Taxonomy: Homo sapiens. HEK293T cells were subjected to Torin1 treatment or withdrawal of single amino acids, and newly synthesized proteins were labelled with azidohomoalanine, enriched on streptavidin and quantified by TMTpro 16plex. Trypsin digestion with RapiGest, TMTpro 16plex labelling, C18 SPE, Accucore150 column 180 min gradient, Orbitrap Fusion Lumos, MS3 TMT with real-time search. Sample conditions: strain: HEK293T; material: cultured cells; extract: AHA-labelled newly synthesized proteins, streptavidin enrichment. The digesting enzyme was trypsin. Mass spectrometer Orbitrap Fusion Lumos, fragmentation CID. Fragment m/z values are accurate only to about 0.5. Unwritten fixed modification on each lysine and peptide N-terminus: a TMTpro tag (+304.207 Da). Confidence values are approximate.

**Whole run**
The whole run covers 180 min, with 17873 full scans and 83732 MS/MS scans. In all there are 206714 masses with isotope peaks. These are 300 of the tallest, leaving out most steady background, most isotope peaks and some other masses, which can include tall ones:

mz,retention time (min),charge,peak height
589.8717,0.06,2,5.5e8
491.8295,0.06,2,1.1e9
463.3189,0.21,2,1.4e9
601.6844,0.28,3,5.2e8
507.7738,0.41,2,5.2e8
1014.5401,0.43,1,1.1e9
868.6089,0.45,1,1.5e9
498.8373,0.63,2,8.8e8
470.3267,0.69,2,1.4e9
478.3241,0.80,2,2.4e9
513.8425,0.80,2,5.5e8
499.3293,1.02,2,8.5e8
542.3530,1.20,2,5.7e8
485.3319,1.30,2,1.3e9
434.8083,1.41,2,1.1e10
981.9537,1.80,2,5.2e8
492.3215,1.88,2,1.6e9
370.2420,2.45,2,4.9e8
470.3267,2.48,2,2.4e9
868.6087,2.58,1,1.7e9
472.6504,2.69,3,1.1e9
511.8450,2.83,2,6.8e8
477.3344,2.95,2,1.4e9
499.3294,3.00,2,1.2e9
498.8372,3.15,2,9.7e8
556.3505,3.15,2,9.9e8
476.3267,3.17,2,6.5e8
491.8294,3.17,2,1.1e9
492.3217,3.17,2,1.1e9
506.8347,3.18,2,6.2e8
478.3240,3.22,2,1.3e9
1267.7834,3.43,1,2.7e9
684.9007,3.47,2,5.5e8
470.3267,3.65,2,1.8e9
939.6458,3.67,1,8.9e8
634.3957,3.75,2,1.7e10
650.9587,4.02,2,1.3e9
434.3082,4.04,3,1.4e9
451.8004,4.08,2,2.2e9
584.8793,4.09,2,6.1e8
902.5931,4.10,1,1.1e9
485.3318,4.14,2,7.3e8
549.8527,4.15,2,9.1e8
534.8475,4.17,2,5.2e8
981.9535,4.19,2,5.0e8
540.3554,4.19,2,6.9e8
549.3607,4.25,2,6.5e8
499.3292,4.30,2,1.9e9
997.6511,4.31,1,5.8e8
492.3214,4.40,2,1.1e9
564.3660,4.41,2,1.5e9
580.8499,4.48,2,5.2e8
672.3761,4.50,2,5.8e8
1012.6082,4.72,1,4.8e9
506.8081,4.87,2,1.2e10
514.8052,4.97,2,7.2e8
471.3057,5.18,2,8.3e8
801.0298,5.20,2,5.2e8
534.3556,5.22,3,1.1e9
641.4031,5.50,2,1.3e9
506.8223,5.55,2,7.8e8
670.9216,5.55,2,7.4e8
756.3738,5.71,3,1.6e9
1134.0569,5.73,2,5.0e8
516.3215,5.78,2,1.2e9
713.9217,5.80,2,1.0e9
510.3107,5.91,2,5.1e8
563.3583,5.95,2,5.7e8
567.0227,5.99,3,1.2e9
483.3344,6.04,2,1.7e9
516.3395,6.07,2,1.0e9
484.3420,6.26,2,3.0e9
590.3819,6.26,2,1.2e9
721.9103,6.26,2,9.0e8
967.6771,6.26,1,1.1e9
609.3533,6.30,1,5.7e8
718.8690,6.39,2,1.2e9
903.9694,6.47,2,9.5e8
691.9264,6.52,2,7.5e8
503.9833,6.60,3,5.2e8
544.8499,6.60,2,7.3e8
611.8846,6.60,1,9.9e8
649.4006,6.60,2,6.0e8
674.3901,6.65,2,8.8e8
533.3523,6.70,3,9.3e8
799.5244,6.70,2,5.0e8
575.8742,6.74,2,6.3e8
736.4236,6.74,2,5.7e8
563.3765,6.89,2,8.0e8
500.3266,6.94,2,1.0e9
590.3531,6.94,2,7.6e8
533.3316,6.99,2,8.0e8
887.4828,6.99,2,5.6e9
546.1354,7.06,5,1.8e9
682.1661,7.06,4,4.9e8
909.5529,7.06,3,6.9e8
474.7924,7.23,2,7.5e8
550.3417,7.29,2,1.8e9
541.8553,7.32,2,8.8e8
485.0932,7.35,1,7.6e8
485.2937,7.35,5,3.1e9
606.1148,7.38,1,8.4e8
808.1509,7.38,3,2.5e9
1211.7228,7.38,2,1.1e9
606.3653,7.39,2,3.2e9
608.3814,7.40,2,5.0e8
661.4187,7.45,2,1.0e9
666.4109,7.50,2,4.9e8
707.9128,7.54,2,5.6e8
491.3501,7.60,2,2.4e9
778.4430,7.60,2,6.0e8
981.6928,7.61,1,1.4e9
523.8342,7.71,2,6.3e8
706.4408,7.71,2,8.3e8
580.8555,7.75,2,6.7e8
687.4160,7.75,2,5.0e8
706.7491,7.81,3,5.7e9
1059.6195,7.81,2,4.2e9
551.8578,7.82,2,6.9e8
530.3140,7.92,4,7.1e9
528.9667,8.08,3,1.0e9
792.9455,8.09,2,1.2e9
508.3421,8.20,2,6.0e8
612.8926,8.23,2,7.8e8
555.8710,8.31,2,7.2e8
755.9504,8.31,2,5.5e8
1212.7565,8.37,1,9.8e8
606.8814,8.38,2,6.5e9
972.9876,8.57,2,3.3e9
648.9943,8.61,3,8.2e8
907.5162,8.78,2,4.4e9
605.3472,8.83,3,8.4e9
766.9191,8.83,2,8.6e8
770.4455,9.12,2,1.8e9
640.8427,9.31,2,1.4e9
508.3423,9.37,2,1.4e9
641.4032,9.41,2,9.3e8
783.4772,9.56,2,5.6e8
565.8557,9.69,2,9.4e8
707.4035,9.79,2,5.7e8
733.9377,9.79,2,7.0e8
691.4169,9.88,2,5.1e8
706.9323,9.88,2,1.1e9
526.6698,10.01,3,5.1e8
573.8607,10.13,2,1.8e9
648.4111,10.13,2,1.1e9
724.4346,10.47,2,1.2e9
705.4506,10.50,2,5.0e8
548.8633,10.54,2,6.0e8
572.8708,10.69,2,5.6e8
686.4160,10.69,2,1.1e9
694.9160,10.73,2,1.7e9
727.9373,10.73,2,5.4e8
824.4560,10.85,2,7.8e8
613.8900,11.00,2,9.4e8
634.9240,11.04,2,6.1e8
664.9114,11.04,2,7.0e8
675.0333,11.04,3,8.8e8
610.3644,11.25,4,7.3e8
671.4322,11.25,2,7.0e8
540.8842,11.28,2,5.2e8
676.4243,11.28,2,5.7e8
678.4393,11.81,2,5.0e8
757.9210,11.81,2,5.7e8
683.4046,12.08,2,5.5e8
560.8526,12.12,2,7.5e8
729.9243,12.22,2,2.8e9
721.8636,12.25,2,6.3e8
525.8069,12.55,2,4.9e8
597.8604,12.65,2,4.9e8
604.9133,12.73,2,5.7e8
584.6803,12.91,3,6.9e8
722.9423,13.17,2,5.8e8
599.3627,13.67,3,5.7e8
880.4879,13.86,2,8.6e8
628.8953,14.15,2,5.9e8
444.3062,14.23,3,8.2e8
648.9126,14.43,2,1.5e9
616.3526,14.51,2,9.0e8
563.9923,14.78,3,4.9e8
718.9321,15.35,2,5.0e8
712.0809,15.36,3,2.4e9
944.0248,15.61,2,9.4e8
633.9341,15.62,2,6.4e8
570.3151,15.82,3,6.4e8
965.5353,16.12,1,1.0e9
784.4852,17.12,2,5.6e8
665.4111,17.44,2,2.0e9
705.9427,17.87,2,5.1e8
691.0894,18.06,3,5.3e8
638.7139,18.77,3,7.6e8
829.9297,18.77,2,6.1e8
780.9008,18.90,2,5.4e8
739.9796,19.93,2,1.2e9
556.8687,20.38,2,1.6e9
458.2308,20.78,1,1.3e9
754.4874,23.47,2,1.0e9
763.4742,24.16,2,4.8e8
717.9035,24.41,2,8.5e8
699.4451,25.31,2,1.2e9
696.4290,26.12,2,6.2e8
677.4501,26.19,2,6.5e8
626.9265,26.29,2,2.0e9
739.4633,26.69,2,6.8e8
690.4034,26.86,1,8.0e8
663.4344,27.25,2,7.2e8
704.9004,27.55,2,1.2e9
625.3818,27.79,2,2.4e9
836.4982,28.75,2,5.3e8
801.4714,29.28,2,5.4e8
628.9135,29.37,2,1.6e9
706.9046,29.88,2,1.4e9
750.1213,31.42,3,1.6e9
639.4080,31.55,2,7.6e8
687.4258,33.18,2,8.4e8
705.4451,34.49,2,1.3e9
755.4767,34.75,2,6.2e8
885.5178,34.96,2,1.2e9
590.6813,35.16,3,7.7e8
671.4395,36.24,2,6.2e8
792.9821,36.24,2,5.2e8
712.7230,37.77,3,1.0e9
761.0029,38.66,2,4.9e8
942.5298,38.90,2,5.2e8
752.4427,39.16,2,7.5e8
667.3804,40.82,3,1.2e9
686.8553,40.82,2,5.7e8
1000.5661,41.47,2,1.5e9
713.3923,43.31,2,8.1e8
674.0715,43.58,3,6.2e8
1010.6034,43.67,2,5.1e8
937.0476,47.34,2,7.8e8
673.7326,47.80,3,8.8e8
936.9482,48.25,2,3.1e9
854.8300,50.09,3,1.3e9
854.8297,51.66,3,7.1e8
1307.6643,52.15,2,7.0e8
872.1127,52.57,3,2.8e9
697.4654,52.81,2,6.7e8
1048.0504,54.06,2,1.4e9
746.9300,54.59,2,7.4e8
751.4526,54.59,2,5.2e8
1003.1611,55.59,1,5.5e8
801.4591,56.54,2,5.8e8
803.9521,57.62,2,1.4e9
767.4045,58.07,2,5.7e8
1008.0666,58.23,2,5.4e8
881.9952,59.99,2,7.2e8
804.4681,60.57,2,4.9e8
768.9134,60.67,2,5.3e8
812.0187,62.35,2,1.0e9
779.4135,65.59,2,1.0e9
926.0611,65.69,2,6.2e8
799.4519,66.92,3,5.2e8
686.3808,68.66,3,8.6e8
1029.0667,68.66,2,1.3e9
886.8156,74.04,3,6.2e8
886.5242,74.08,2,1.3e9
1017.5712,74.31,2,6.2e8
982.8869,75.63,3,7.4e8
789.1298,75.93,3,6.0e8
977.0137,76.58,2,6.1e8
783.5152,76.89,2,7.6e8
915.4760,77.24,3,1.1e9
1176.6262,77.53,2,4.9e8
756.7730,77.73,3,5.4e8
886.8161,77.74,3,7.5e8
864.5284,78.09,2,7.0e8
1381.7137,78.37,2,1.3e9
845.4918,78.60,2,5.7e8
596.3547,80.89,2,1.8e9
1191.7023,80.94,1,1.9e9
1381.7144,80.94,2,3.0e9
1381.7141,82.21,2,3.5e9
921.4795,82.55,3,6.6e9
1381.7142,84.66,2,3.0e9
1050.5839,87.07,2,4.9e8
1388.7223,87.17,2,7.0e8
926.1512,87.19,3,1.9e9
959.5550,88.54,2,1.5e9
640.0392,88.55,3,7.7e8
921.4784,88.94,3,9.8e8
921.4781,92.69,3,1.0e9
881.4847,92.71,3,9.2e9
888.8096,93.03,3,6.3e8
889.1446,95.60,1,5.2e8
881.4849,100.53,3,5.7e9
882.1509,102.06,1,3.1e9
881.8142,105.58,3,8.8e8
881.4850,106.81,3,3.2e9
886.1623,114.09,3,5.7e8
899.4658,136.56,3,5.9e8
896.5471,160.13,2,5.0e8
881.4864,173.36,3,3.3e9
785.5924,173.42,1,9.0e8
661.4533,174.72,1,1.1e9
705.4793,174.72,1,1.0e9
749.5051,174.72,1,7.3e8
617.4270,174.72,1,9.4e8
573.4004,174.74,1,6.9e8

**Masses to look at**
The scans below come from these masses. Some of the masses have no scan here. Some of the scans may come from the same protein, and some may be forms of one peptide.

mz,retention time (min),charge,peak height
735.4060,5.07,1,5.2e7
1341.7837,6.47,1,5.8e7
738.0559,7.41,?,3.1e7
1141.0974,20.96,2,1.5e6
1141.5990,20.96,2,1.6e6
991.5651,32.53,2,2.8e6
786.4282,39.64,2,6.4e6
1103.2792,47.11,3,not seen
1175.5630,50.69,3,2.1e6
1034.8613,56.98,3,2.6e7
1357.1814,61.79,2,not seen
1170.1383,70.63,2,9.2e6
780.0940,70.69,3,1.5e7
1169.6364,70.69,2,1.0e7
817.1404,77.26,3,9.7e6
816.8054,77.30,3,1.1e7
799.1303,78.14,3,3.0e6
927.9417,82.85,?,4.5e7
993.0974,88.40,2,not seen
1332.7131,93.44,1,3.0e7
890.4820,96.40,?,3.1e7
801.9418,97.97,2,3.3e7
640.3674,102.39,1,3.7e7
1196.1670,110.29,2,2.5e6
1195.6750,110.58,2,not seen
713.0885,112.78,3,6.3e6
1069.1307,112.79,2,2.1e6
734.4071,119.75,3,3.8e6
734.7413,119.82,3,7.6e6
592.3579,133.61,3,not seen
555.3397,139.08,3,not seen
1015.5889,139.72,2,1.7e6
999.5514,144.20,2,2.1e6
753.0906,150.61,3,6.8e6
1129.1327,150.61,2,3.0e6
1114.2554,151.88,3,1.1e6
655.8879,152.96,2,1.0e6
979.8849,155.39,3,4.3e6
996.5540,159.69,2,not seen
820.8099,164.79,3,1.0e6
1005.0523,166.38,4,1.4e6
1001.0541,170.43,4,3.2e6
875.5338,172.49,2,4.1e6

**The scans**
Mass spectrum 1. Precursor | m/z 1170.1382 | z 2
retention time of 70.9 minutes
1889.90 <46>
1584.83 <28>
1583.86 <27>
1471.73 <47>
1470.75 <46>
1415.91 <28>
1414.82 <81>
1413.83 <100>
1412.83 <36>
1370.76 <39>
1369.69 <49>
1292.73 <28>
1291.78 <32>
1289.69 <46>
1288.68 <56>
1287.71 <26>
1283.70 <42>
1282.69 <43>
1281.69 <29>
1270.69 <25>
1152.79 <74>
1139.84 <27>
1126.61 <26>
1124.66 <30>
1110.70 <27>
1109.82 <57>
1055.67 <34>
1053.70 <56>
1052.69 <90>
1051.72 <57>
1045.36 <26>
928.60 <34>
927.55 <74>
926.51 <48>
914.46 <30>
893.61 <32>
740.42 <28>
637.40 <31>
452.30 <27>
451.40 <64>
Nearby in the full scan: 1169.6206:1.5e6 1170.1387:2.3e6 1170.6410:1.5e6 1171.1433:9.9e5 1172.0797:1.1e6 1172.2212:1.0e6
Peaks accounted for: y1 = 451.40 | y6 = 1051.72 | y9 = 1412.83 | b4 = 740.42 | b5 = 926.51 | b7 = 1124.66 | b8 = 1287.71 | b8-NH3 = 1270.69
Candidate: AYSNWPTYPQLYVK with an M+1 precursor [40%]

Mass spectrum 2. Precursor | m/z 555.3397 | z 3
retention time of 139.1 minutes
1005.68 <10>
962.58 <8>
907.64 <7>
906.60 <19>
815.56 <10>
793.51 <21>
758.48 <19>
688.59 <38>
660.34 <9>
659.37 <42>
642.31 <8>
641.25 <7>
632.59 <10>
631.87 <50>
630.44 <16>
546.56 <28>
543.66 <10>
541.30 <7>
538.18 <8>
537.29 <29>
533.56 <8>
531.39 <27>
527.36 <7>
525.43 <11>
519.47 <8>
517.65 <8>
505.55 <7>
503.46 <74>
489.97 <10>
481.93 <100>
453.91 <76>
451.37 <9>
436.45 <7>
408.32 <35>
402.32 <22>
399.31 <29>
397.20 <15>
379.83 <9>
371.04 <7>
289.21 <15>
Peaks accounted for: y2 = 289.21 | y3 = 402.32 | y5 = 659.37 | y6 = 758.48 | y6^2+ = 379.83 | y7^2+ = 436.45 | y8^2+ = 517.65 | b3 = 630.44 | b4 = 793.51 | b5 = 906.60 | b5^2+ = 453.91 | b6 = 1005.68 | b8^2+ = 631.87 | b9^2+ = 688.59 | y5-H2O = 641.25 | y5-NH3 = 642.31 | b6^2+ or a2 = 503.46 | b2 or y4 = 531.39 | y5 13C = 660.34 | b5 13C = 907.64
Candidate: ILVYLVQEINR [99%]

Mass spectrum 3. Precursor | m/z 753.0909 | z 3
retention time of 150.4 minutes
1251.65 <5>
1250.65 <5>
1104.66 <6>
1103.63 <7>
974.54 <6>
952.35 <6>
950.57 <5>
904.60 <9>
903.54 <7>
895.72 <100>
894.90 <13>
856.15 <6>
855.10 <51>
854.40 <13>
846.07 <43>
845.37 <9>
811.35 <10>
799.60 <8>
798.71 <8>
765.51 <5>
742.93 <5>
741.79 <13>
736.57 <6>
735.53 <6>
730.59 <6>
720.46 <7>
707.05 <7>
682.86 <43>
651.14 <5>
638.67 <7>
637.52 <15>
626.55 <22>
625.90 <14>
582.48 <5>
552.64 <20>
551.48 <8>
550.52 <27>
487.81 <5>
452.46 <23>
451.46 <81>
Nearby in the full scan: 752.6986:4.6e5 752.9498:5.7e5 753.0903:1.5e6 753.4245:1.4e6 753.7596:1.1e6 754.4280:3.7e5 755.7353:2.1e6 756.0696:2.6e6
Peaks accounted for: y1 = 451.46 | y2 = 550.52 | y3 = 637.52 | y4 = 765.51 | y11^2+ = 798.71 | b5 = 903.54 | b6 = 974.54 | b7 = 1103.63 | b7^2+ = 552.64 | b8 = 1250.65 | b8^2+ = 625.90 | b9^2+ = 682.86 | b11^2+ = 811.35 | b12^2+ or y12-H2O^2+ = 854.40 | y5 or b13-H2O^2+ = 894.90 | y1 13C = 452.46 | y2 13C = 551.48 | y3 13C = 638.67 | b7 13C = 1104.66
Candidate: DIEQIAEFLEQSVK [99%]

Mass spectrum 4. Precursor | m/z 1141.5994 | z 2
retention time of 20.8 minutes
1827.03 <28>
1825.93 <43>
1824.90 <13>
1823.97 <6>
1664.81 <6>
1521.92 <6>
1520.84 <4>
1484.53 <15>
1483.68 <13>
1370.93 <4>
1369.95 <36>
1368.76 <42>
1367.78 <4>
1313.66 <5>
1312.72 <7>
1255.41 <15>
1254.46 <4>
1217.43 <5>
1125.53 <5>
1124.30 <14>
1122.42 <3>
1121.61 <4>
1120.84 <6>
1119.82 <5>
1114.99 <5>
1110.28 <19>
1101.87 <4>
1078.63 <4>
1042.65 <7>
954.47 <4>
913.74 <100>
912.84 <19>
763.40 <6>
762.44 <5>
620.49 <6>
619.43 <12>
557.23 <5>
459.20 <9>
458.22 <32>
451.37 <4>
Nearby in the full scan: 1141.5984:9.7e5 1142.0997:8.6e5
Peaks accounted for: y1 = 451.37 | y3 = 619.43 | y6 = 954.47 | b5 = 762.44 | b12-H2O = 1367.78 | y3 13C = 620.49
Candidate: EGAAEGPLDPSGYN(deam)PAK [30%] / AALTHNDNHFNYEK [10%] / EGAAEGPLDPSGYNPAK with an M+1 precursor [10%]

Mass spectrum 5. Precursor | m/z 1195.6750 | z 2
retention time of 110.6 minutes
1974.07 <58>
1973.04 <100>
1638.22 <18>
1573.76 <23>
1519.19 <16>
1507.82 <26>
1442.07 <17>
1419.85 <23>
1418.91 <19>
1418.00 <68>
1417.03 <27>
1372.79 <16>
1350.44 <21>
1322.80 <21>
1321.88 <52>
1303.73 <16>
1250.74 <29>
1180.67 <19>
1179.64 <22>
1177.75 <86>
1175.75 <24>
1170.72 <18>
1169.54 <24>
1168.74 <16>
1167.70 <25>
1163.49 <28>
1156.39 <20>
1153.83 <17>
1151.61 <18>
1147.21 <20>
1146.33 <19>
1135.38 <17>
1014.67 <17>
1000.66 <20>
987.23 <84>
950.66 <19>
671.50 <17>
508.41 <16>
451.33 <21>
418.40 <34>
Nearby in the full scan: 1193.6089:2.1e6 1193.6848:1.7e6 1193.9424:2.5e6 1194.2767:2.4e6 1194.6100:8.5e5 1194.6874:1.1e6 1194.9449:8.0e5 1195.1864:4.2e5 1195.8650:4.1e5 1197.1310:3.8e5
Peaks accounted for: y1 = 451.33 | y2 = 508.41 | y3 = 671.50 | y6 = 1000.66 | y7 = 1163.49 | y8 = 1250.74 | y9 = 1321.88 | y10 = 1507.82 | y15 = 1973.04 | y15^2+ = 987.23 | b1 = 418.40 | y9-H2O = 1303.73 | b10-H2O = 1372.79 | y9 13C = 1322.80 | y15 13C = 1974.07
Candidate: LPGPTLWASYSLEYGK [90%]

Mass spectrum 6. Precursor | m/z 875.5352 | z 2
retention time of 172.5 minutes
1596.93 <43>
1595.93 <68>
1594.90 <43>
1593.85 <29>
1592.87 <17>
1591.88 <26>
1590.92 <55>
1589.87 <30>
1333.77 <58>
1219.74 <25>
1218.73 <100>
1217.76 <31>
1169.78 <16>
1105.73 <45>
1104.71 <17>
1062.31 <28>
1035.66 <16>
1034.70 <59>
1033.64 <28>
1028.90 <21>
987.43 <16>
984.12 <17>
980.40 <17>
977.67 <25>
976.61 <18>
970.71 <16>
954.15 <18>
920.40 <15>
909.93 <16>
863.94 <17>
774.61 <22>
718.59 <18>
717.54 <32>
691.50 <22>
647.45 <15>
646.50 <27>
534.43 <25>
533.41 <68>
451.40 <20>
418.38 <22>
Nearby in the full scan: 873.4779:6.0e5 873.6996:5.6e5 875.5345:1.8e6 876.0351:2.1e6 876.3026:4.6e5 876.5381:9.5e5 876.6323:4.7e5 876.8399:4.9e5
Peaks accounted for: y8 = 976.61 | y9 = 1033.64 | y10 = 1104.71 | y11 = 1217.76 | b1 = 418.38 | b2 = 533.41 | b3 = 646.50 | b4 = 717.54 | b5 = 774.61 | b2 13C = 534.43 | b4 13C = 718.59
Candidate: LDLAGPLLAFLFR [99%]

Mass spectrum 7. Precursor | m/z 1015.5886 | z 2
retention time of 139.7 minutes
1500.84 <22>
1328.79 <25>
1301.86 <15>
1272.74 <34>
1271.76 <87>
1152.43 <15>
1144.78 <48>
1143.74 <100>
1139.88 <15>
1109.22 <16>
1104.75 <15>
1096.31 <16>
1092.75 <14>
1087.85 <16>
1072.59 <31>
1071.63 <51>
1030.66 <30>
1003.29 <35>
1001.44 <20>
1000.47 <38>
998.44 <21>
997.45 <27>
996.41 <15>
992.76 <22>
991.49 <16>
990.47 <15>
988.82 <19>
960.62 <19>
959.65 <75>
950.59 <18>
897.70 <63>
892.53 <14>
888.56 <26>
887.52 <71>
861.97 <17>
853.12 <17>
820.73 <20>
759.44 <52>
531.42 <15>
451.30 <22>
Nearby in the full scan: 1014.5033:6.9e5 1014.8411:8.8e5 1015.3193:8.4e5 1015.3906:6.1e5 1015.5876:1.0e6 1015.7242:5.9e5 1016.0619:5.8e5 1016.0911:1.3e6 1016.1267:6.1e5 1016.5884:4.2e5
Peaks accounted for: y8 = 759.44 | y9 = 887.52 | y10 = 1000.47 | y11 = 1071.63 | b6 = 959.65 | b7 = 1030.66 | b8 = 1143.74 | b9 = 1271.76 | b10 = 1328.79 | y9 13C = 888.56 | b6 13C = 960.62 | y10 13C = 1001.44 | y11 13C = 1072.59 | b8 13C = 1144.78 | b9 13C = 1272.74
Candidate: IEIEAVAIQGPLTTASL [90%]

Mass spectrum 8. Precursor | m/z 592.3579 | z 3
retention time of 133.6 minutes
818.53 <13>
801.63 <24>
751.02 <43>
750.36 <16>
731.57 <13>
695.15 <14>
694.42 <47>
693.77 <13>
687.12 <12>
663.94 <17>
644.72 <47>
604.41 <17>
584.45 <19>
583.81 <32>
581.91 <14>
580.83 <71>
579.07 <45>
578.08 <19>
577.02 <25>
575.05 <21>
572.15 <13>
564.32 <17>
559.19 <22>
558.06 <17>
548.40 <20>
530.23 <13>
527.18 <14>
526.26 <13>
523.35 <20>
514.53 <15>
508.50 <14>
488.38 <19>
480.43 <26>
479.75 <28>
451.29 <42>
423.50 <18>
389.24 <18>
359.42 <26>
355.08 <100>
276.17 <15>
Peaks accounted for: y2 = 276.17 | y3 = 389.24 | y4 = 488.38 | y9^2+ = 530.23 | b3 = 604.41 | b6^2+ = 479.75 | b7^2+ = 523.35 | b9^2+ = 644.72 | y5-NH3 = 584.45 | b7-H2O^2+ = 514.53 | b8-H2O^2+ = 579.07
Candidate: DALIQLSEIVLTR [90%]

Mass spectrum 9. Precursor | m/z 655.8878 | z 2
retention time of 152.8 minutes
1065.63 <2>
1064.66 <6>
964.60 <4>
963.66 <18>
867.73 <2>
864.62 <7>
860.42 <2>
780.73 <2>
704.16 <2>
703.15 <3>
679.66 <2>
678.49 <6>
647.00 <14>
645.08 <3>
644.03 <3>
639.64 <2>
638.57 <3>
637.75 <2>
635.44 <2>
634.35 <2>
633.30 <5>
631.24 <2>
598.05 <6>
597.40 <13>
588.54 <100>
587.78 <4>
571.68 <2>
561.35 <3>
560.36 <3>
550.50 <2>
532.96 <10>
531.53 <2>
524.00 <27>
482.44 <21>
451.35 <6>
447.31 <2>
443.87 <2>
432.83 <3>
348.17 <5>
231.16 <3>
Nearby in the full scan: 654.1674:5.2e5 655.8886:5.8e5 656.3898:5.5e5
Peaks accounted for: y3 = 348.17 | y4 = 447.31 | y5 = 633.30 | b3 = 678.49 | b4 = 864.62 | b5 = 963.66 | b6 = 1064.66 | prec-H2O^2+ = 647.00 | y5 13C = 634.35 | b3 13C = 679.66 | b5 13C = 964.60 | b6 13C = 1065.63
Candidate: LLFWVTEV [99%]

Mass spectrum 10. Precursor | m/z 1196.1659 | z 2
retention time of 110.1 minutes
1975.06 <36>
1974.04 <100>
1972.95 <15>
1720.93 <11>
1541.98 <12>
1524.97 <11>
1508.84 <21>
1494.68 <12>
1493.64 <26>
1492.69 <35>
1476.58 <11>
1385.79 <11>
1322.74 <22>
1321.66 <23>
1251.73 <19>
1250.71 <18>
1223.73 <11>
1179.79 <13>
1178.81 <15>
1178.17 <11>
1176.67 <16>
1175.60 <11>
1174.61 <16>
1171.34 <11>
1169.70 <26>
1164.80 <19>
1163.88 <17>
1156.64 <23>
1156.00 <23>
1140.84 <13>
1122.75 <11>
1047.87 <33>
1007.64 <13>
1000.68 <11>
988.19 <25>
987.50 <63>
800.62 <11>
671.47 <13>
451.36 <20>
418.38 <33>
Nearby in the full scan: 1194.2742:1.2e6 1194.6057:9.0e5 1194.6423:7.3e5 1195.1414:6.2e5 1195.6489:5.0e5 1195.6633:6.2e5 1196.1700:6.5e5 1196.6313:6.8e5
Peaks accounted for: y1 = 451.36 | y3 = 671.47 | y4 = 800.62 | y6 = 1000.68 | y7 = 1163.88 | y8 = 1250.71 | y9 = 1321.66 | y15 = 1972.95 | y15^2+ = 987.50 | b1 = 418.38 | b8 = 1140.84 | b8-H2O = 1122.75 | y9 13C = 1322.74
Candidate: LPGPTLWASYSLEYGK with an M+1 precursor [99%]

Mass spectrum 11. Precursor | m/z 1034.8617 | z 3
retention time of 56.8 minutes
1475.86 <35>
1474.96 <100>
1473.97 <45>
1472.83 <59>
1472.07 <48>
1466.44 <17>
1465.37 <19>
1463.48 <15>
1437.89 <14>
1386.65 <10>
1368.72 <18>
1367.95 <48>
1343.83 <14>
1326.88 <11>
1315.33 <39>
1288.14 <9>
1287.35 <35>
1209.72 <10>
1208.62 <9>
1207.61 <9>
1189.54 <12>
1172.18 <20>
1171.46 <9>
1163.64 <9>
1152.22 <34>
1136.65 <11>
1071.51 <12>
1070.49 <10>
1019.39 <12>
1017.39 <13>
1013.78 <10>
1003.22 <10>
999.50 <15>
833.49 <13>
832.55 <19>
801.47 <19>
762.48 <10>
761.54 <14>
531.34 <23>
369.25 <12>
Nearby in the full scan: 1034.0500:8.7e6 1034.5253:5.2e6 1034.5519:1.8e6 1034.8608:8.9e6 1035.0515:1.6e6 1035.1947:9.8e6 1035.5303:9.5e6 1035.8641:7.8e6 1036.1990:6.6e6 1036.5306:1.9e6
Peaks accounted for: y3 = 369.25 | y9 = 999.50 | y10 = 1070.49 | y11 = 1207.61 | y22^2+ = 1171.46 | b4 = 761.54 | b5 = 832.55 | y11-H2O = 1189.54 | b5 13C = 833.49
Candidate: IVEDAPPIDLQAEAQHASGEVEEPPR with an M+1 precursor [75%]

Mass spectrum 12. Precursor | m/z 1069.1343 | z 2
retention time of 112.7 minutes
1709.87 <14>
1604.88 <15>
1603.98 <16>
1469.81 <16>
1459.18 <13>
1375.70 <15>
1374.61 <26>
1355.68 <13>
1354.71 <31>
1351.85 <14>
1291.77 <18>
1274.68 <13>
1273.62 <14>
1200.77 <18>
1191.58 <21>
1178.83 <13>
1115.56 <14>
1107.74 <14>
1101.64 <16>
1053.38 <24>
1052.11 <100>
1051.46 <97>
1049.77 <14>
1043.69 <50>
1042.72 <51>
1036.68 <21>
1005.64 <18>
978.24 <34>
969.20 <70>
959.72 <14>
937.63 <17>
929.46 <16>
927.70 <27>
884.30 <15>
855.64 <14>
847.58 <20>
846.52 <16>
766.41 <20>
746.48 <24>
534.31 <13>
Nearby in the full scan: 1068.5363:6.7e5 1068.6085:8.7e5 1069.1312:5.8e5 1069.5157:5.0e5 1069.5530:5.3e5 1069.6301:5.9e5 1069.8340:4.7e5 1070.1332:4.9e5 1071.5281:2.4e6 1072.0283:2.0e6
Peaks accounted for: y6 = 937.63 | y7 = 1036.68 | y8 = 1107.74 | y9 = 1178.83 | y10 = 1291.77 | y14 = 1603.98 | b2 = 534.31 | b6 = 846.52 | b7 = 959.72 | b9 = 1101.64 | b10 = 1200.77 | y4-NH3 = 746.48 | b13-H2O = 1469.81 | y14 13C = 1604.88
Candidate: NDGAAILAAVSSIAQK [90%]

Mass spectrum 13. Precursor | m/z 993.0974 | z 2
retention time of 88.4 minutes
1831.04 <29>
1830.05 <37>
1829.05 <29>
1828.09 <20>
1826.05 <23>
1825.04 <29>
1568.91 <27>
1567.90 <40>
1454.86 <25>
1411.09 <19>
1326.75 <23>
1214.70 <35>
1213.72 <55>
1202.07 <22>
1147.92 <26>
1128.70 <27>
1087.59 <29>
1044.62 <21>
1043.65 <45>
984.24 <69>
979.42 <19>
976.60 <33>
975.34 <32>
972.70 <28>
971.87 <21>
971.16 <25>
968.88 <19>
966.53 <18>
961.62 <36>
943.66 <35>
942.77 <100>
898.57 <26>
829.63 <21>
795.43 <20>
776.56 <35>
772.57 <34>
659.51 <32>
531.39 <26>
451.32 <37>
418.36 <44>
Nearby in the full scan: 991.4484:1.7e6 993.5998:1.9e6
Peaks accounted for: y1 = 451.32 | y4 = 795.43 | y6 = 1043.65 | y8 = 1213.72 | y9 = 1326.75 | y10 = 1454.86 | y11 = 1567.90 | b1 = 418.36 | b2 = 531.39 | b3 = 659.51 | b4 = 772.57 | b5 = 829.63 | b6 = 942.77 | prec-H2O^2+ = 984.24 | b6 13C = 943.66 | y6 13C = 1044.62 | y8 13C = 1214.70 | y11 13C = 1568.91
Candidate: IIQLGLTFTNEK [99%]

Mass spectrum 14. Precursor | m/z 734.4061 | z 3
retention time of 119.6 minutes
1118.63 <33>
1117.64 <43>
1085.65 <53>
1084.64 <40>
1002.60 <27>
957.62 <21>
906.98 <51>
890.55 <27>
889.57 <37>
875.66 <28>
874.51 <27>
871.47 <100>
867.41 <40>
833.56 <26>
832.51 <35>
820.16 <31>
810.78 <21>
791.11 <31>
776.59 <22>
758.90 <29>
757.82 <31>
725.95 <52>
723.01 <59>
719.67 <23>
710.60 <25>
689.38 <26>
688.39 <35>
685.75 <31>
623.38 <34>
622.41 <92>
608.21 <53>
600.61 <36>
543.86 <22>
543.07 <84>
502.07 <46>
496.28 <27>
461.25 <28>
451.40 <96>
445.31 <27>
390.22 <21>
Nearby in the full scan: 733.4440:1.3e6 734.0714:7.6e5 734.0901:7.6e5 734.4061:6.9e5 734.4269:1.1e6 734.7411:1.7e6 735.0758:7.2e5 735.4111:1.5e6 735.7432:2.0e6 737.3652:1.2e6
Peaks accounted for: y3 = 390.22 | y4 = 461.25 | y6 = 688.39 | y7 = 874.51 | y9 = 1084.64 | y9^2+ = 543.07 | y10^2+ = 600.61 | y12^2+ = 685.75 | b3 = 622.41 | b5 = 832.51 | b6 = 889.57 | b6^2+ = 445.31 | b7 = 1002.60 | b8 = 1117.64 | b9^2+ = 608.21 | b11^2+ = 757.82 | b14^2+ = 906.98 | b13^2+ or b6-H2O = 871.47 | b3 13C = 623.38 | b8 13C = 1118.63
Candidate: GPYPLGIDPIWNLATNR [99%]

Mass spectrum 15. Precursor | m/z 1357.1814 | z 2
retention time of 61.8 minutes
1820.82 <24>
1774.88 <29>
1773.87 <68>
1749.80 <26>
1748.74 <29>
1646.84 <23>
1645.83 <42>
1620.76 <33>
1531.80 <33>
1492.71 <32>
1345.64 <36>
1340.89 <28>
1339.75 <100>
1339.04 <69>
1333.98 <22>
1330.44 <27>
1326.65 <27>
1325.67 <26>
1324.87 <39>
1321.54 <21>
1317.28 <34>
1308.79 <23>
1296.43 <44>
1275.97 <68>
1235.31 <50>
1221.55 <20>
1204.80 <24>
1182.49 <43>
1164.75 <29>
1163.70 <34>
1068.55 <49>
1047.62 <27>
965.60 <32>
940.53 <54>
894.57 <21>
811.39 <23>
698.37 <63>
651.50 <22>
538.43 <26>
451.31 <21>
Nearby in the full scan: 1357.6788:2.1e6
Peaks accounted for: y1 = 451.31 | y2 = 538.43 | y3 = 651.50 | y5 = 894.57 | y6 = 965.60 | y8 = 1221.55 | y10 = 1531.80 | y11 = 1645.83 | y13 = 1773.87 | b3 = 698.37 | b4 = 811.39 | b5 = 940.53 | b7 = 1068.55 | b8 = 1182.49 | b9 = 1345.64 | b10 = 1492.71 | b11 = 1620.76 | b12 = 1748.74 | y11 13C = 1646.84 | b12 13C = 1749.80 | y13 13C = 1774.88
Candidate: YDDIEGANYFQQANELSK [99%]

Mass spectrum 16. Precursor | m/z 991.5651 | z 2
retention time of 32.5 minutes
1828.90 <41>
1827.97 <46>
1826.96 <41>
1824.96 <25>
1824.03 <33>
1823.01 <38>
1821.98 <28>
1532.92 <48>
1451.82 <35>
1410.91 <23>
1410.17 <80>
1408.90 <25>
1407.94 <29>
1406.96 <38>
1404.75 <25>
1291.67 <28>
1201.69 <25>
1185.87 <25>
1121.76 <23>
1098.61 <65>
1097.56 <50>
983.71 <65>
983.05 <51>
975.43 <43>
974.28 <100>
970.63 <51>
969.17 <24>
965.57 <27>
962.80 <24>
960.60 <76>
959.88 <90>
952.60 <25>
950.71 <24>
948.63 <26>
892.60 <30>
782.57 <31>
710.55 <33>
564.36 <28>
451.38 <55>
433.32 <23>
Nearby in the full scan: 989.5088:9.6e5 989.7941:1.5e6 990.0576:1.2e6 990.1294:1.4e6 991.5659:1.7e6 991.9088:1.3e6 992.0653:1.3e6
Peaks accounted for: y1 = 451.38 | b1 = 433.32 | prec-H2O^2+ = 983.05
Candidate: QVLEMQEQLQK [50%] / QARSHQHPREK [15%]
Another sequence also explains some of the peaks.

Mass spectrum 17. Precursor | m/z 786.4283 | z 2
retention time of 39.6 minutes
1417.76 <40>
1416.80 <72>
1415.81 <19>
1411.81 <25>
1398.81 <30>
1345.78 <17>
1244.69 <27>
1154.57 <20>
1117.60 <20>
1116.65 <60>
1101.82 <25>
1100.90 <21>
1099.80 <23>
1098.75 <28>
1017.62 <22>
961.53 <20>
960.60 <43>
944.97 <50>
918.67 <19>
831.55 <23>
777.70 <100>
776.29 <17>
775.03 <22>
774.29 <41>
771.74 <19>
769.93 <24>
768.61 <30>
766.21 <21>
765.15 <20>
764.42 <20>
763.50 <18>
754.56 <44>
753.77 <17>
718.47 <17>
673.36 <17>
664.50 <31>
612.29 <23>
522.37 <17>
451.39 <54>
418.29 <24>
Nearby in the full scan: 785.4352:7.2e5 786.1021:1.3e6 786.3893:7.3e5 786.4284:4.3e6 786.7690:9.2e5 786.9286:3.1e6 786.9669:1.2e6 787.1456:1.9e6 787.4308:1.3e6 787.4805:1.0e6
Peaks accounted for: y6 = 612.29 | y10 = 1154.57 | b1 = 418.29 | b3 = 718.47 | b4 = 831.55 | b5 = 960.60 | b6 = 1017.62 | b7 = 1116.65 | b8 = 1244.69 | b9 = 1345.78 | b10 = 1416.80 | b10-H2O = 1398.81 | prec-H2O^2+ = 777.70 | b5 13C = 961.53 | b7 13C = 1117.60 | b10 13C = 1417.76
Candidate: IWNLEGVQTAH [99%]

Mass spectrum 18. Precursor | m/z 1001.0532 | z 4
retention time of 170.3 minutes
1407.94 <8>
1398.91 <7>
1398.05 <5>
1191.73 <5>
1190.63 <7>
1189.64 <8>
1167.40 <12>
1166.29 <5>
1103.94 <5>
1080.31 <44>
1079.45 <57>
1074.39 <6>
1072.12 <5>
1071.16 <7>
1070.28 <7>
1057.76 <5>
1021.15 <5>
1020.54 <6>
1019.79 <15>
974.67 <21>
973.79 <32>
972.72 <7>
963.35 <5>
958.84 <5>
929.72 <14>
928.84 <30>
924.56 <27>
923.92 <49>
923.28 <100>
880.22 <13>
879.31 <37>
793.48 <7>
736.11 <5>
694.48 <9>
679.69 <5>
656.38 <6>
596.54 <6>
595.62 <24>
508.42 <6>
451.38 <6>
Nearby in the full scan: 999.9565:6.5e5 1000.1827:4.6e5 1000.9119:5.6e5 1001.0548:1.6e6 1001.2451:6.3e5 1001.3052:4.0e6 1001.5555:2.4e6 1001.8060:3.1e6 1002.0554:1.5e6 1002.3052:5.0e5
Peaks accounted for: y1 = 451.38 | y2 = 508.42 | y4 = 694.48 | y5 = 793.48 | y6 = 924.56 | y9 = 1189.64 | y9^2+ = 595.62 | y15^2+ = 923.28 | y16^2+ = 973.79 | b15^2+ = 879.31 | b16^2+ = 928.84 | b19^2+ = 1079.45 | y17-H2O^2+ = 1021.15 | b18-H2O^2+ = 1019.79 | b19-H2O^2+ = 1070.28 | b21-H2O^2+ = 1167.40 | y9 13C = 1190.63
Candidate: LGLAEQSVLAALSQAVSLTPPGQEFPPAMVDAGK [60%]

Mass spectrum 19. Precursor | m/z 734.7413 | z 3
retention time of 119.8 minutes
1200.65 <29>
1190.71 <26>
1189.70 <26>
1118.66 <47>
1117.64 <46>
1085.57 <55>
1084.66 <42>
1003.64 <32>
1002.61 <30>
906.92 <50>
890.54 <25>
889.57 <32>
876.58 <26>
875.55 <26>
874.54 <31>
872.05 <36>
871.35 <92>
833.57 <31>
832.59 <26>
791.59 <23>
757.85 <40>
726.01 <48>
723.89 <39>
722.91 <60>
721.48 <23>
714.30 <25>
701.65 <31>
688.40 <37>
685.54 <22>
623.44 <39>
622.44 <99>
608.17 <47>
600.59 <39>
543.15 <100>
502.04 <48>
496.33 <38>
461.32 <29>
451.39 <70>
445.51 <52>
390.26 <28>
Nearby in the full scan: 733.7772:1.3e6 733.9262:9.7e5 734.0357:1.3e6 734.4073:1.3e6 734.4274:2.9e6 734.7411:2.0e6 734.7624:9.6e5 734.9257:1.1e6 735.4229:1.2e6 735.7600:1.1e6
Peaks accounted for: y3 = 390.26 | y4 = 461.32 | y6 = 688.40 | y7 = 874.54 | y9 = 1084.66 | y9^2+ = 543.15 | y10^2+ = 600.59 | y12^2+ = 685.54 | y15^2+ = 872.05 | b3 = 622.44 | b5 = 832.59 | b6 = 889.57 | b7 = 1002.61 | b8 = 1117.64 | b9^2+ = 608.17 | b11^2+ = 757.85 | b13^2+ = 871.35 | b14^2+ = 906.92 | b3 13C = 623.44
Candidate: GPYPLGIDPIWNLATNR with an M+1 precursor [98%]

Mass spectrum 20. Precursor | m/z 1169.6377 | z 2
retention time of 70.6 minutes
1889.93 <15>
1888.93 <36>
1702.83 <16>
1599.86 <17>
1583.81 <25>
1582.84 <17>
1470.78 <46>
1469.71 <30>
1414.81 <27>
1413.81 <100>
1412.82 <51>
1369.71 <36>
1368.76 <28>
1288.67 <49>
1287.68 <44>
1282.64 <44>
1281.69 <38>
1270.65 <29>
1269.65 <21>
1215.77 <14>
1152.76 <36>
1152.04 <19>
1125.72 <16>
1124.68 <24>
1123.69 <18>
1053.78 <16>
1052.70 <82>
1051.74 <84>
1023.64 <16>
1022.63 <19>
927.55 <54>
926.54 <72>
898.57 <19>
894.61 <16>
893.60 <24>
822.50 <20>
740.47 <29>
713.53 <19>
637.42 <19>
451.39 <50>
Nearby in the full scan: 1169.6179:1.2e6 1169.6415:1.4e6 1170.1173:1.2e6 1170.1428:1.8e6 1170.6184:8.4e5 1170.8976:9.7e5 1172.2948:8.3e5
Peaks accounted for: y1 = 451.39 | y3 = 713.53 | y6 = 1051.74 | y9 = 1412.82 | b4 = 740.47 | b5 = 926.54 | b7 = 1124.68 | b8 = 1287.68 | b8-H2O = 1269.65 | b8-NH3 = 1270.65 | a5 = 898.57 | b5 13C = 927.55 | b7 13C = 1125.72
Candidate: AYSNWPTYPQLYVK [99%]

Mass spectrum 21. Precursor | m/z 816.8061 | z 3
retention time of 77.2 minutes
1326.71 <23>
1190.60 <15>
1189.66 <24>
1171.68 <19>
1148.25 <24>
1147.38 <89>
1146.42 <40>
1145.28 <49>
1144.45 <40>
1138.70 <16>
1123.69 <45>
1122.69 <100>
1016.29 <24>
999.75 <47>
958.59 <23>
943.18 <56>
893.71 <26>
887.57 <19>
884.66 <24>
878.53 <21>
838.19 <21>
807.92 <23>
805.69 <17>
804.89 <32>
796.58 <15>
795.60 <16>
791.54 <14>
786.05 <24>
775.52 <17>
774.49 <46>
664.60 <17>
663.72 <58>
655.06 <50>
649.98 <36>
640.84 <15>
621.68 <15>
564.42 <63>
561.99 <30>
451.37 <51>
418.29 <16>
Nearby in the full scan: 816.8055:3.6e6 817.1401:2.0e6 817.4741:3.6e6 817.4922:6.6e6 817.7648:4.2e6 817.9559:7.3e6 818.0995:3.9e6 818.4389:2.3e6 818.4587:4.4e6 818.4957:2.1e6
Peaks accounted for: y1 = 451.37 | y2 = 564.42 | y4 = 791.54 | y5 = 878.53 | y7 = 1122.69 | y7^2+ = 561.99 | y13^2+ = 838.19 | y16^2+ = 1016.29 | b1 = 418.29 | b4 = 774.49 | b5 = 887.57 | b6 = 958.59 | b9 = 1189.66 | b10 = 1326.71 | b12^2+ = 786.05 | b14^2+ = 893.71 | b15^2+ = 943.18 | b16^2+ = 999.75 | b9-H2O = 1171.68 | b10-H2O^2+ = 655.06 | b14-H2O^2+ = 884.66 | b10^2+ or y3 = 663.72 | b4 13C = 775.52 | y7 13C = 1123.69 | b9 13C = 1190.60
Candidate: ILQDIASGSHPFSQVLK [99%]

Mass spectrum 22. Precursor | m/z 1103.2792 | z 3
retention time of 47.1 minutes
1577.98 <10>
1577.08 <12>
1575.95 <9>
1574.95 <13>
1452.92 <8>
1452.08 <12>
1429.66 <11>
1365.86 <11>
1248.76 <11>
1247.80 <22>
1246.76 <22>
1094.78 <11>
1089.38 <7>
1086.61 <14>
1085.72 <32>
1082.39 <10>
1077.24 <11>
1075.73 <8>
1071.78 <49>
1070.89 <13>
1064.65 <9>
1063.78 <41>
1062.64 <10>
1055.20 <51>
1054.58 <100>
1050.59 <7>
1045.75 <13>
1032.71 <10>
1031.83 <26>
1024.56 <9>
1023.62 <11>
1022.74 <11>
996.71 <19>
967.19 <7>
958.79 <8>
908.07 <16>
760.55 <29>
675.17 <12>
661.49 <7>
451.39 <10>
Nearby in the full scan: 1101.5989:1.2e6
Peaks accounted for: y1 = 451.39 | y6 = 1062.64 | y8 = 1246.76 | y11 = 1574.95 | b7 = 1023.62 | b10^2+ = 675.17 | b16^2+ = 967.19 | y6-NH3 = 1045.75 | b18-H2O^2+ = 1070.89 | y11 13C = 1575.95
Candidate: TPPTANHPVEPVTSVTQPSELLQQK with an M+1 precursor [40%] / DHIKDSFHSLRDSVPSLQGEK [15%] / TPPTAN(deam)HPVEPVTSVTQPSELLQQK [10%] / TPPTANHPVEPVTSVTQ(deam)PSELLQQK [5%]

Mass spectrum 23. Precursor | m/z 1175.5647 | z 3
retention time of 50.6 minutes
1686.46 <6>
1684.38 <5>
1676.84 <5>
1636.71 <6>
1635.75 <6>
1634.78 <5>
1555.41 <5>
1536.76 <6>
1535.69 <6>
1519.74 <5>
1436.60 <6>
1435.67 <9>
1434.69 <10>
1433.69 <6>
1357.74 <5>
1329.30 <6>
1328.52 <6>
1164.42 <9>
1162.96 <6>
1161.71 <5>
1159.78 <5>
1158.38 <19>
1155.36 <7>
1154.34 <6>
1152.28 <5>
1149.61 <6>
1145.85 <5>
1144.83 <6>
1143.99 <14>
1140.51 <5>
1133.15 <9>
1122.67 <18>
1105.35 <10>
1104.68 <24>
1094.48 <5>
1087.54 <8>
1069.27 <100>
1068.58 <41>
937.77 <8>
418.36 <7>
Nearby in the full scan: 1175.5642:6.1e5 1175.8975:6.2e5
Peaks accounted for: y13 = 1433.69 | b1 = 418.36 | b12 = 1519.74 | b13 = 1634.78 | b18^2+ = 1094.48 | y10-H2O = 1068.58 | y10-NH3 = 1069.27
Candidate: LASTGTSEYAAYDQNITPLHTDFSGSSTER with an M+1 precursor [55%]

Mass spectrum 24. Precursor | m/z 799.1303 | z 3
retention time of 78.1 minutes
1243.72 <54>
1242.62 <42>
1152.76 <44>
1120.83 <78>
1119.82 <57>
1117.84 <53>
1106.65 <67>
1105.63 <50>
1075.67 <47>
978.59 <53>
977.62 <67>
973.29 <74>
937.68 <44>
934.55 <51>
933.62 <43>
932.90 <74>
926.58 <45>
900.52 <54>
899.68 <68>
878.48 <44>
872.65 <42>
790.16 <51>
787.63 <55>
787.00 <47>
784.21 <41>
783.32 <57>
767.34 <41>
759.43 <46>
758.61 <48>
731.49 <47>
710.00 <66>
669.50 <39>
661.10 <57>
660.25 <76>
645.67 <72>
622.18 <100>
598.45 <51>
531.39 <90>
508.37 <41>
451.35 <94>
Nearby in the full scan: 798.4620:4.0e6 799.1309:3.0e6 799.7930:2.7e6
Peaks accounted for: y7 = 878.48 | y8 = 977.62 | y9 = 1106.65 | y10 = 1243.72 | y17^2+ = 932.90 | y18^3+ = 660.25 | b2 = 531.39 | b7 = 926.58 | b9 = 1152.76 | b10^2+ = 645.67 | b11^2+ = 710.00 | b15^2+ = 937.68 | b17^2+ = 1075.67 | y8 13C = 978.59
Candidate: IIPPGSGIIHQ(deam)VNLEYLAR [90%]

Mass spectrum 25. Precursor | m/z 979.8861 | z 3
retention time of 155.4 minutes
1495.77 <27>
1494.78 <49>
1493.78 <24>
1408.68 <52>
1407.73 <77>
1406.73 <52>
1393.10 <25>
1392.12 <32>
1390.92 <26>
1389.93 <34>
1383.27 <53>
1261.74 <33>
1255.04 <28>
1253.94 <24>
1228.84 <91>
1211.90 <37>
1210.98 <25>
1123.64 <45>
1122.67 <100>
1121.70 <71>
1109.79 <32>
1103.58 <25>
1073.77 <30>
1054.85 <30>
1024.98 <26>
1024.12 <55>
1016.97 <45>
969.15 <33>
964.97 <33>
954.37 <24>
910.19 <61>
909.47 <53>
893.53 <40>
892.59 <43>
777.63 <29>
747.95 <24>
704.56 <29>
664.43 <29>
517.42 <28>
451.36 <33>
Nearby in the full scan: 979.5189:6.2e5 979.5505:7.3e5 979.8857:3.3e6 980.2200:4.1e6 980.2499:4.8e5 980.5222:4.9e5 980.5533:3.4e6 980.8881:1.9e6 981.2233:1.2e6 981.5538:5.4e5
Peaks accounted for: y9 = 1109.79 | y12 = 1406.73 | y13 = 1493.78 | y16^2+ = 909.47 | b2 = 517.42 | b3 = 664.43 | b4 = 777.63 | b5 = 892.59 | b7 = 1121.70 | b19^2+ = 1210.98 | b7-H2O = 1103.58
Candidate: IVFLDTQPILSPSILDHLINNDR [90%]

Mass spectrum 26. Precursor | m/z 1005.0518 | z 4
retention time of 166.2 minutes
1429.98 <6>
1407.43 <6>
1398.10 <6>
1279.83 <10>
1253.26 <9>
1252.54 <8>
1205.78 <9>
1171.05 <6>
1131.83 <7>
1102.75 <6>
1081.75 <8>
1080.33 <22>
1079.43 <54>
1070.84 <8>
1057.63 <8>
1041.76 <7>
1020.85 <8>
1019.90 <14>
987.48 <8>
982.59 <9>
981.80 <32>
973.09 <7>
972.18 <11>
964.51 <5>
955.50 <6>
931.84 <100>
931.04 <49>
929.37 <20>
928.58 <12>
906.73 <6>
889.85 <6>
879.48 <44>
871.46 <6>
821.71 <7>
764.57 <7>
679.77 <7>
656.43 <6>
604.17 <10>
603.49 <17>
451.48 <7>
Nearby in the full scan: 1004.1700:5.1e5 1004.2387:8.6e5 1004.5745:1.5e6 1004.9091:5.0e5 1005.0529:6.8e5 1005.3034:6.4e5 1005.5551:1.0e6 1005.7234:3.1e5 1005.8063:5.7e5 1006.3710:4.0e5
Peaks accounted for: y1 = 451.48 | y9 = 1205.78 | y9^2+ = 603.49 | y15^2+ = 931.04 | y16^2+ = 981.80 | y18^2+ = 1081.75 | b8 = 1102.75 | b15^2+ = 879.48 | b16^2+ = 928.58 | b17^2+ = 972.18 | b19^2+ = 1079.43 | b18-H2O^2+ = 1019.90
Candidate: LGLAEQSVLAALSQAVSLTPPGQEFPPAM(ox)VDAGK [60%]

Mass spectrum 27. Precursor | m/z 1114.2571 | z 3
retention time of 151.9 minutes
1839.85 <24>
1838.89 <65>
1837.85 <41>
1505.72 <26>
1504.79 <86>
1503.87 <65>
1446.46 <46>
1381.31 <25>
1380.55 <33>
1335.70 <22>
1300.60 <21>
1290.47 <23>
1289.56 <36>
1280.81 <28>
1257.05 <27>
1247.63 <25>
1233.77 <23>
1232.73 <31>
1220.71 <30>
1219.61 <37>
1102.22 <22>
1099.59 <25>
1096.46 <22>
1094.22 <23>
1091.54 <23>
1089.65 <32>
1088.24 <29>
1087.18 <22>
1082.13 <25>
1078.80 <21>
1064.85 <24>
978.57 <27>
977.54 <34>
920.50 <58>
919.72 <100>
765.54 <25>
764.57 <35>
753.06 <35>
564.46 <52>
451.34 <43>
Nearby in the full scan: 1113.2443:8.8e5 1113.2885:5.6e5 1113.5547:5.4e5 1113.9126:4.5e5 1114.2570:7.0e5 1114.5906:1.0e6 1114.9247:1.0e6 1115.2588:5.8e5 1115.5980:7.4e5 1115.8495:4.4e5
Peaks accounted for: y1 = 451.34 | y2 = 564.46 | y4 = 764.57 | y8 = 1220.71 | y11 = 1503.87 | b6 = 977.54 | b8 = 1219.61 | b13 = 1837.85 | b13^2+ = 919.72 | b19^2+ = 1232.73 | b20^2+ = 1289.56 | b6 13C = 978.57
Candidate: DTDEVIELDFDQLPEGDEVISILK [90%]

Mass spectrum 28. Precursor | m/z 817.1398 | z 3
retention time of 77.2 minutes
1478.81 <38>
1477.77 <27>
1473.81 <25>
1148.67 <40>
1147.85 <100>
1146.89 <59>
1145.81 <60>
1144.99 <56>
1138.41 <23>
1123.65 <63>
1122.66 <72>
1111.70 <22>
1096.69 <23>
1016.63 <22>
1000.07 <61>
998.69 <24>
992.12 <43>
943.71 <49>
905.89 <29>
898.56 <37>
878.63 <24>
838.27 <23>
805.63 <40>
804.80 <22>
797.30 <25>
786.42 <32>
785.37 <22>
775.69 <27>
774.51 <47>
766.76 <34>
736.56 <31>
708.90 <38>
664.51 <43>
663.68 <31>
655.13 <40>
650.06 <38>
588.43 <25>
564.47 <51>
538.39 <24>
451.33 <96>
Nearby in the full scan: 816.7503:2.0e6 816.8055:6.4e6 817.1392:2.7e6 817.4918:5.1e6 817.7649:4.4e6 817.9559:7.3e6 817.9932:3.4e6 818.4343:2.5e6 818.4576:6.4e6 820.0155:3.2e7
Against scan 21, the neutral mass is about 1.00 Da heavier. Recurring here: scan 21's b12^2+, b16^2+, y1, y2, y5, y7, y13^2+ and y16^2+.
Peaks accounted for: y1 = 451.33 | y2 = 564.47 | y3 = 663.68 | y5 = 878.63 | y7 = 1122.66 | y13^2+ = 838.27 | y16^2+ = 1016.63 | b10^2+ = 664.51 | b12^2+ = 786.42 | b15^2+ = 943.71 | b16^2+ = 1000.07 | y11-NH3 = 1473.81 | y7 13C = 1123.65
Candidate: ILQ(deam)DIASGSHPFSQVLK [55%]

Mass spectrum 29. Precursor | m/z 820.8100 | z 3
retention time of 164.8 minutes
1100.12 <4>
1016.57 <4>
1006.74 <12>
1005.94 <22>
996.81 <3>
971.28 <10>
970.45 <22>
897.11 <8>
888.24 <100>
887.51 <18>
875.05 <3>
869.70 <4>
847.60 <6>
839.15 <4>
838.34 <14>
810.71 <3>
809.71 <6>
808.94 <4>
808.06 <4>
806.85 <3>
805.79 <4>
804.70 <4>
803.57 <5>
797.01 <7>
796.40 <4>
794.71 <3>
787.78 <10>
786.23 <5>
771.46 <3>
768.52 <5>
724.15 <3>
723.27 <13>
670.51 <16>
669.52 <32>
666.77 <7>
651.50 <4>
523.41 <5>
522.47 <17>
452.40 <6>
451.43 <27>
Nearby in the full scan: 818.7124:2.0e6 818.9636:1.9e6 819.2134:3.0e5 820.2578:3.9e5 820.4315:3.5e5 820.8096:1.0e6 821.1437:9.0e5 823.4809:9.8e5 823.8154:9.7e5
Peaks accounted for: y1 = 451.43 | y2 = 522.47 | y3 = 669.52 | y4 = 768.52 | y5 = 869.70 | b11^2+ = 723.27 | b15^2+ = 970.45 | b16^2+ = 1005.94 | y3-H2O = 651.50 | b12-H2O^2+ = 787.78 | b13-H2O^2+ = 838.34 | b14-H2O^2+ = 887.51 | y1 13C = 452.40 | y2 13C = 523.41 | y3 13C = 670.51
Candidate: LWISNGGLADIFTVFAK [98%]

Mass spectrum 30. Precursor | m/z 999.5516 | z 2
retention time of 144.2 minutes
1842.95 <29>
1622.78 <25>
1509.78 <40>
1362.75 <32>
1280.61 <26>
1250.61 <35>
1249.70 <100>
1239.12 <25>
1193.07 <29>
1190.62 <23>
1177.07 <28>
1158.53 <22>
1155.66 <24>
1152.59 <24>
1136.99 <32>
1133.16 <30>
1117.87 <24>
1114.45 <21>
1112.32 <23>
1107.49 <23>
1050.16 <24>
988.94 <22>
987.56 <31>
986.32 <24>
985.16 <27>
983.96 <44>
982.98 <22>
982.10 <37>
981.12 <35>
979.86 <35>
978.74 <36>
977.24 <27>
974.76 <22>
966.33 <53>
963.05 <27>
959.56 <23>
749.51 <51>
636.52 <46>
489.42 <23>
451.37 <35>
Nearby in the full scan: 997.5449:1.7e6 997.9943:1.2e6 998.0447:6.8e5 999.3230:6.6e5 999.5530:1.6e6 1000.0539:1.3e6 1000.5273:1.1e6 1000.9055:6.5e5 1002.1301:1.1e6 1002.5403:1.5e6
Peaks accounted for: y9 = 1152.59 | y10 = 1249.70 | y11 = 1362.75 | y12 = 1509.78 | y13 = 1622.78 | b2 = 489.42 | b3 = 636.52 | b4 = 749.51 | b6 = 974.76 | y10 13C = 1250.61
Candidate: AIFLPQAWLAYMNR [90%]

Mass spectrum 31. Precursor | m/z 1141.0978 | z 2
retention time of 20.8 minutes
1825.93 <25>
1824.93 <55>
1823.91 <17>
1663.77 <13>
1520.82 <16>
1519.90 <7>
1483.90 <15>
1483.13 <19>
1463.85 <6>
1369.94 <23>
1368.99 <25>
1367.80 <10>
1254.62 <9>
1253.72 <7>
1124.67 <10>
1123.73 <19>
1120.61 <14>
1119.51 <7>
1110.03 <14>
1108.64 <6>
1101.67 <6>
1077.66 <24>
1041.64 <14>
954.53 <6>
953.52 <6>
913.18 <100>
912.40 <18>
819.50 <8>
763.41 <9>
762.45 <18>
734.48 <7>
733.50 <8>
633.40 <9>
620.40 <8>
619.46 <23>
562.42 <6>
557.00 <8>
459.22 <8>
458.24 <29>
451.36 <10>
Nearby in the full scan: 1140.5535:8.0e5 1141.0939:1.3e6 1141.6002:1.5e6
Peaks accounted for: y1 = 451.36 | y3 = 619.46 | y4 = 733.50 | y6 = 953.52 | y12 = 1519.90 | b3 = 562.42 | b4 = 633.40 | b5 = 762.45 | b6 = 819.50 | y8-H2O = 1119.51 | y8-NH3 = 1120.61 | b12-H2O = 1367.80 | a13 = 1520.82 | y3 13C = 620.40 | b5 13C = 763.41
Candidate: EGAAEGPLDPSGYNPAK [90%]

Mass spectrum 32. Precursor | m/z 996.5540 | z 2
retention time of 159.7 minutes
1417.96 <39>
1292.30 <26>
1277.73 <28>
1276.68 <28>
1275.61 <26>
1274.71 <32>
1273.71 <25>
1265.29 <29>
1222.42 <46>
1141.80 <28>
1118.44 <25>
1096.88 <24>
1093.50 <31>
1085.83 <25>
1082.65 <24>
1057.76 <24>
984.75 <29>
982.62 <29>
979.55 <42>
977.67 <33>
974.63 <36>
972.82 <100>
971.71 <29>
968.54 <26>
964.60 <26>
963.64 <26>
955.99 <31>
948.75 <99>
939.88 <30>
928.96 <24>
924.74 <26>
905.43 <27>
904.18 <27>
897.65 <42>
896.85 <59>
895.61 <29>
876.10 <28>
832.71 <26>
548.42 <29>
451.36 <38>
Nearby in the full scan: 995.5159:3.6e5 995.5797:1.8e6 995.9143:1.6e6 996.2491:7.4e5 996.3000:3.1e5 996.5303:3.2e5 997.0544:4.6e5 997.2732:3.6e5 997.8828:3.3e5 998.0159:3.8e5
Peaks accounted for: no ion series assigned
Candidate: none found

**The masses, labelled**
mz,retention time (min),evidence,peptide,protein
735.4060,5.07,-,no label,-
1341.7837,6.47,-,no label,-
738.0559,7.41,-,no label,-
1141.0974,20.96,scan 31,EGAAEGPLDPSGYNPAK,LIG1
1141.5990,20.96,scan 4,EGAAEGPLDPSGYN(deam)PAK (only a guess),"LIG1, if the peptide is right"
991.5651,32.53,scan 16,QVLEMQEQLQK (uncertain),"ATP6V0A2, if the peptide is right"
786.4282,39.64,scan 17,IWNLEGVQTAH,NUP37
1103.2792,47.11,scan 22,TPPTANHPVEPVTSVTQPSELLQQK with an M+1 precursor (only a guess),"SEC24B, if the peptide is right"
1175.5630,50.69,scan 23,LASTGTSEYAAYDQNITPLHTDFSGSSTER with an M+1 precursor (uncertain),"INTS14, if the peptide is right"
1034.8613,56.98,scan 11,IVEDAPPIDLQAEAQHASGEVEEPPR with an M+1 precursor (uncertain),"POLR2B, if the peptide is right"
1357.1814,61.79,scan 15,YDDIEGANYFQQANELSK,NDUFS1
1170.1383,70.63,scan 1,AYSNWPTYPQLYVK with an M+1 precursor (only a guess),"GLRX3, if the peptide is right"
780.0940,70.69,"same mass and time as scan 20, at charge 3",AYSNWPTYPQLYVK,GLRX3
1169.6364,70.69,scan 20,AYSNWPTYPQLYVK,GLRX3
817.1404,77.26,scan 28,ILQ(deam)DIASGSHPFSQVLK (uncertain),"NDUFS1, if the peptide is right"
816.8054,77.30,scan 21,ILQDIASGSHPFSQVLK,NDUFS1
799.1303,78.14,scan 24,IIPPGSGIIHQ(deam)VNLEYLAR,ACO1
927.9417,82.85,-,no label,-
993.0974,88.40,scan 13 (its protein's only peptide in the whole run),IIQLGLTFTNEK,CNOT8 (rests on one peptide)
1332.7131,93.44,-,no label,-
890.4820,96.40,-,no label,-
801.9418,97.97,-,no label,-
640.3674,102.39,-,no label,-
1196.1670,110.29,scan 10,LPGPTLWASYSLEYGK with an M+1 precursor,APRT
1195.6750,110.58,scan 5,LPGPTLWASYSLEYGK,APRT
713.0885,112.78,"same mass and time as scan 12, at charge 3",NDGAAILAAVSSIAQK,NDUFS1
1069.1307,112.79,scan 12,NDGAAILAAVSSIAQK,NDUFS1
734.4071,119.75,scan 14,GPYPLGIDPIWNLATNR,ATP6V0A2
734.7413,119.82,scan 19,GPYPLGIDPIWNLATNR with an M+1 precursor,ATP6V0A2
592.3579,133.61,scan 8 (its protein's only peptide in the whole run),DALIQLSEIVLTR,PDSS1 (rests on one peptide)
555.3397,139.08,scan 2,ILVYLVQEINR,ATP6V0A2
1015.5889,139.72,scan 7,IEIEAVAIQGPLTTASL,RIDA
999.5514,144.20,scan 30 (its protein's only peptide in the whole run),AIFLPQAWLAYMNR,FOCAD (rests on one peptide)
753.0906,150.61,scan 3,DIEQIAEFLEQSVK,LIG1
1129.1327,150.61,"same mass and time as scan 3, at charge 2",DIEQIAEFLEQSVK,LIG1
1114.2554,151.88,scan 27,DTDEVIELDFDQLPEGDEVISILK,CTR9
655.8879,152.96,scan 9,LLFWVTEV,NUP37
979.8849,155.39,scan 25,IVFLDTQPILSPSILDHLINNDR,SMG9
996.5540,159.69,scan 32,no label,-
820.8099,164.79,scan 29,LWISNGGLADIFTVFAK,ACADVL
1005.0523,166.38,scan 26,LGLAEQSVLAALSQAVSLTPPGQEFPPAM(ox)VDAGK (uncertain),"LIG1, if the peptide is right"
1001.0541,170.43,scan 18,LGLAEQSVLAALSQAVSLTPPGQEFPPAMVDAGK (uncertain),"LIG1, if the peptide is right"
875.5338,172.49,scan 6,LDLAGPLLAFLFR,POLR2B

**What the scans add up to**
- Scans 2, 14 and 19: 2 peptides of V-type proton ATPase 116 kDa subunit a 2 (ATP6V0A2, Q9Y487). These scans cover residues 64-74 and 527-543 of its 856 residues. Scan 16 may belong here too.
- Scans 3 and 31: 2 peptides of DNA ligase 1 (LIG1, P18858). These scans cover residues 254-270 and 703-716 of its 919 residues. Scans 4, 18 and 26 may belong here too.
- Scans 9 and 17: 2 peptides of Nucleoporin Nup37 (NUP37, Q8NFH4). These scans cover residues 151-161 and 319-326 of its 326 residues.
- Scans 12, 15 and 21: 3 peptides of NADH-ubiquinone oxidoreductase 75 kDa subunit, mitochondrial (NDUFS1, P28331). These scans cover residues 451-467, 484-499 and 656-673 of its 727 residues. Scan 28 may belong here too.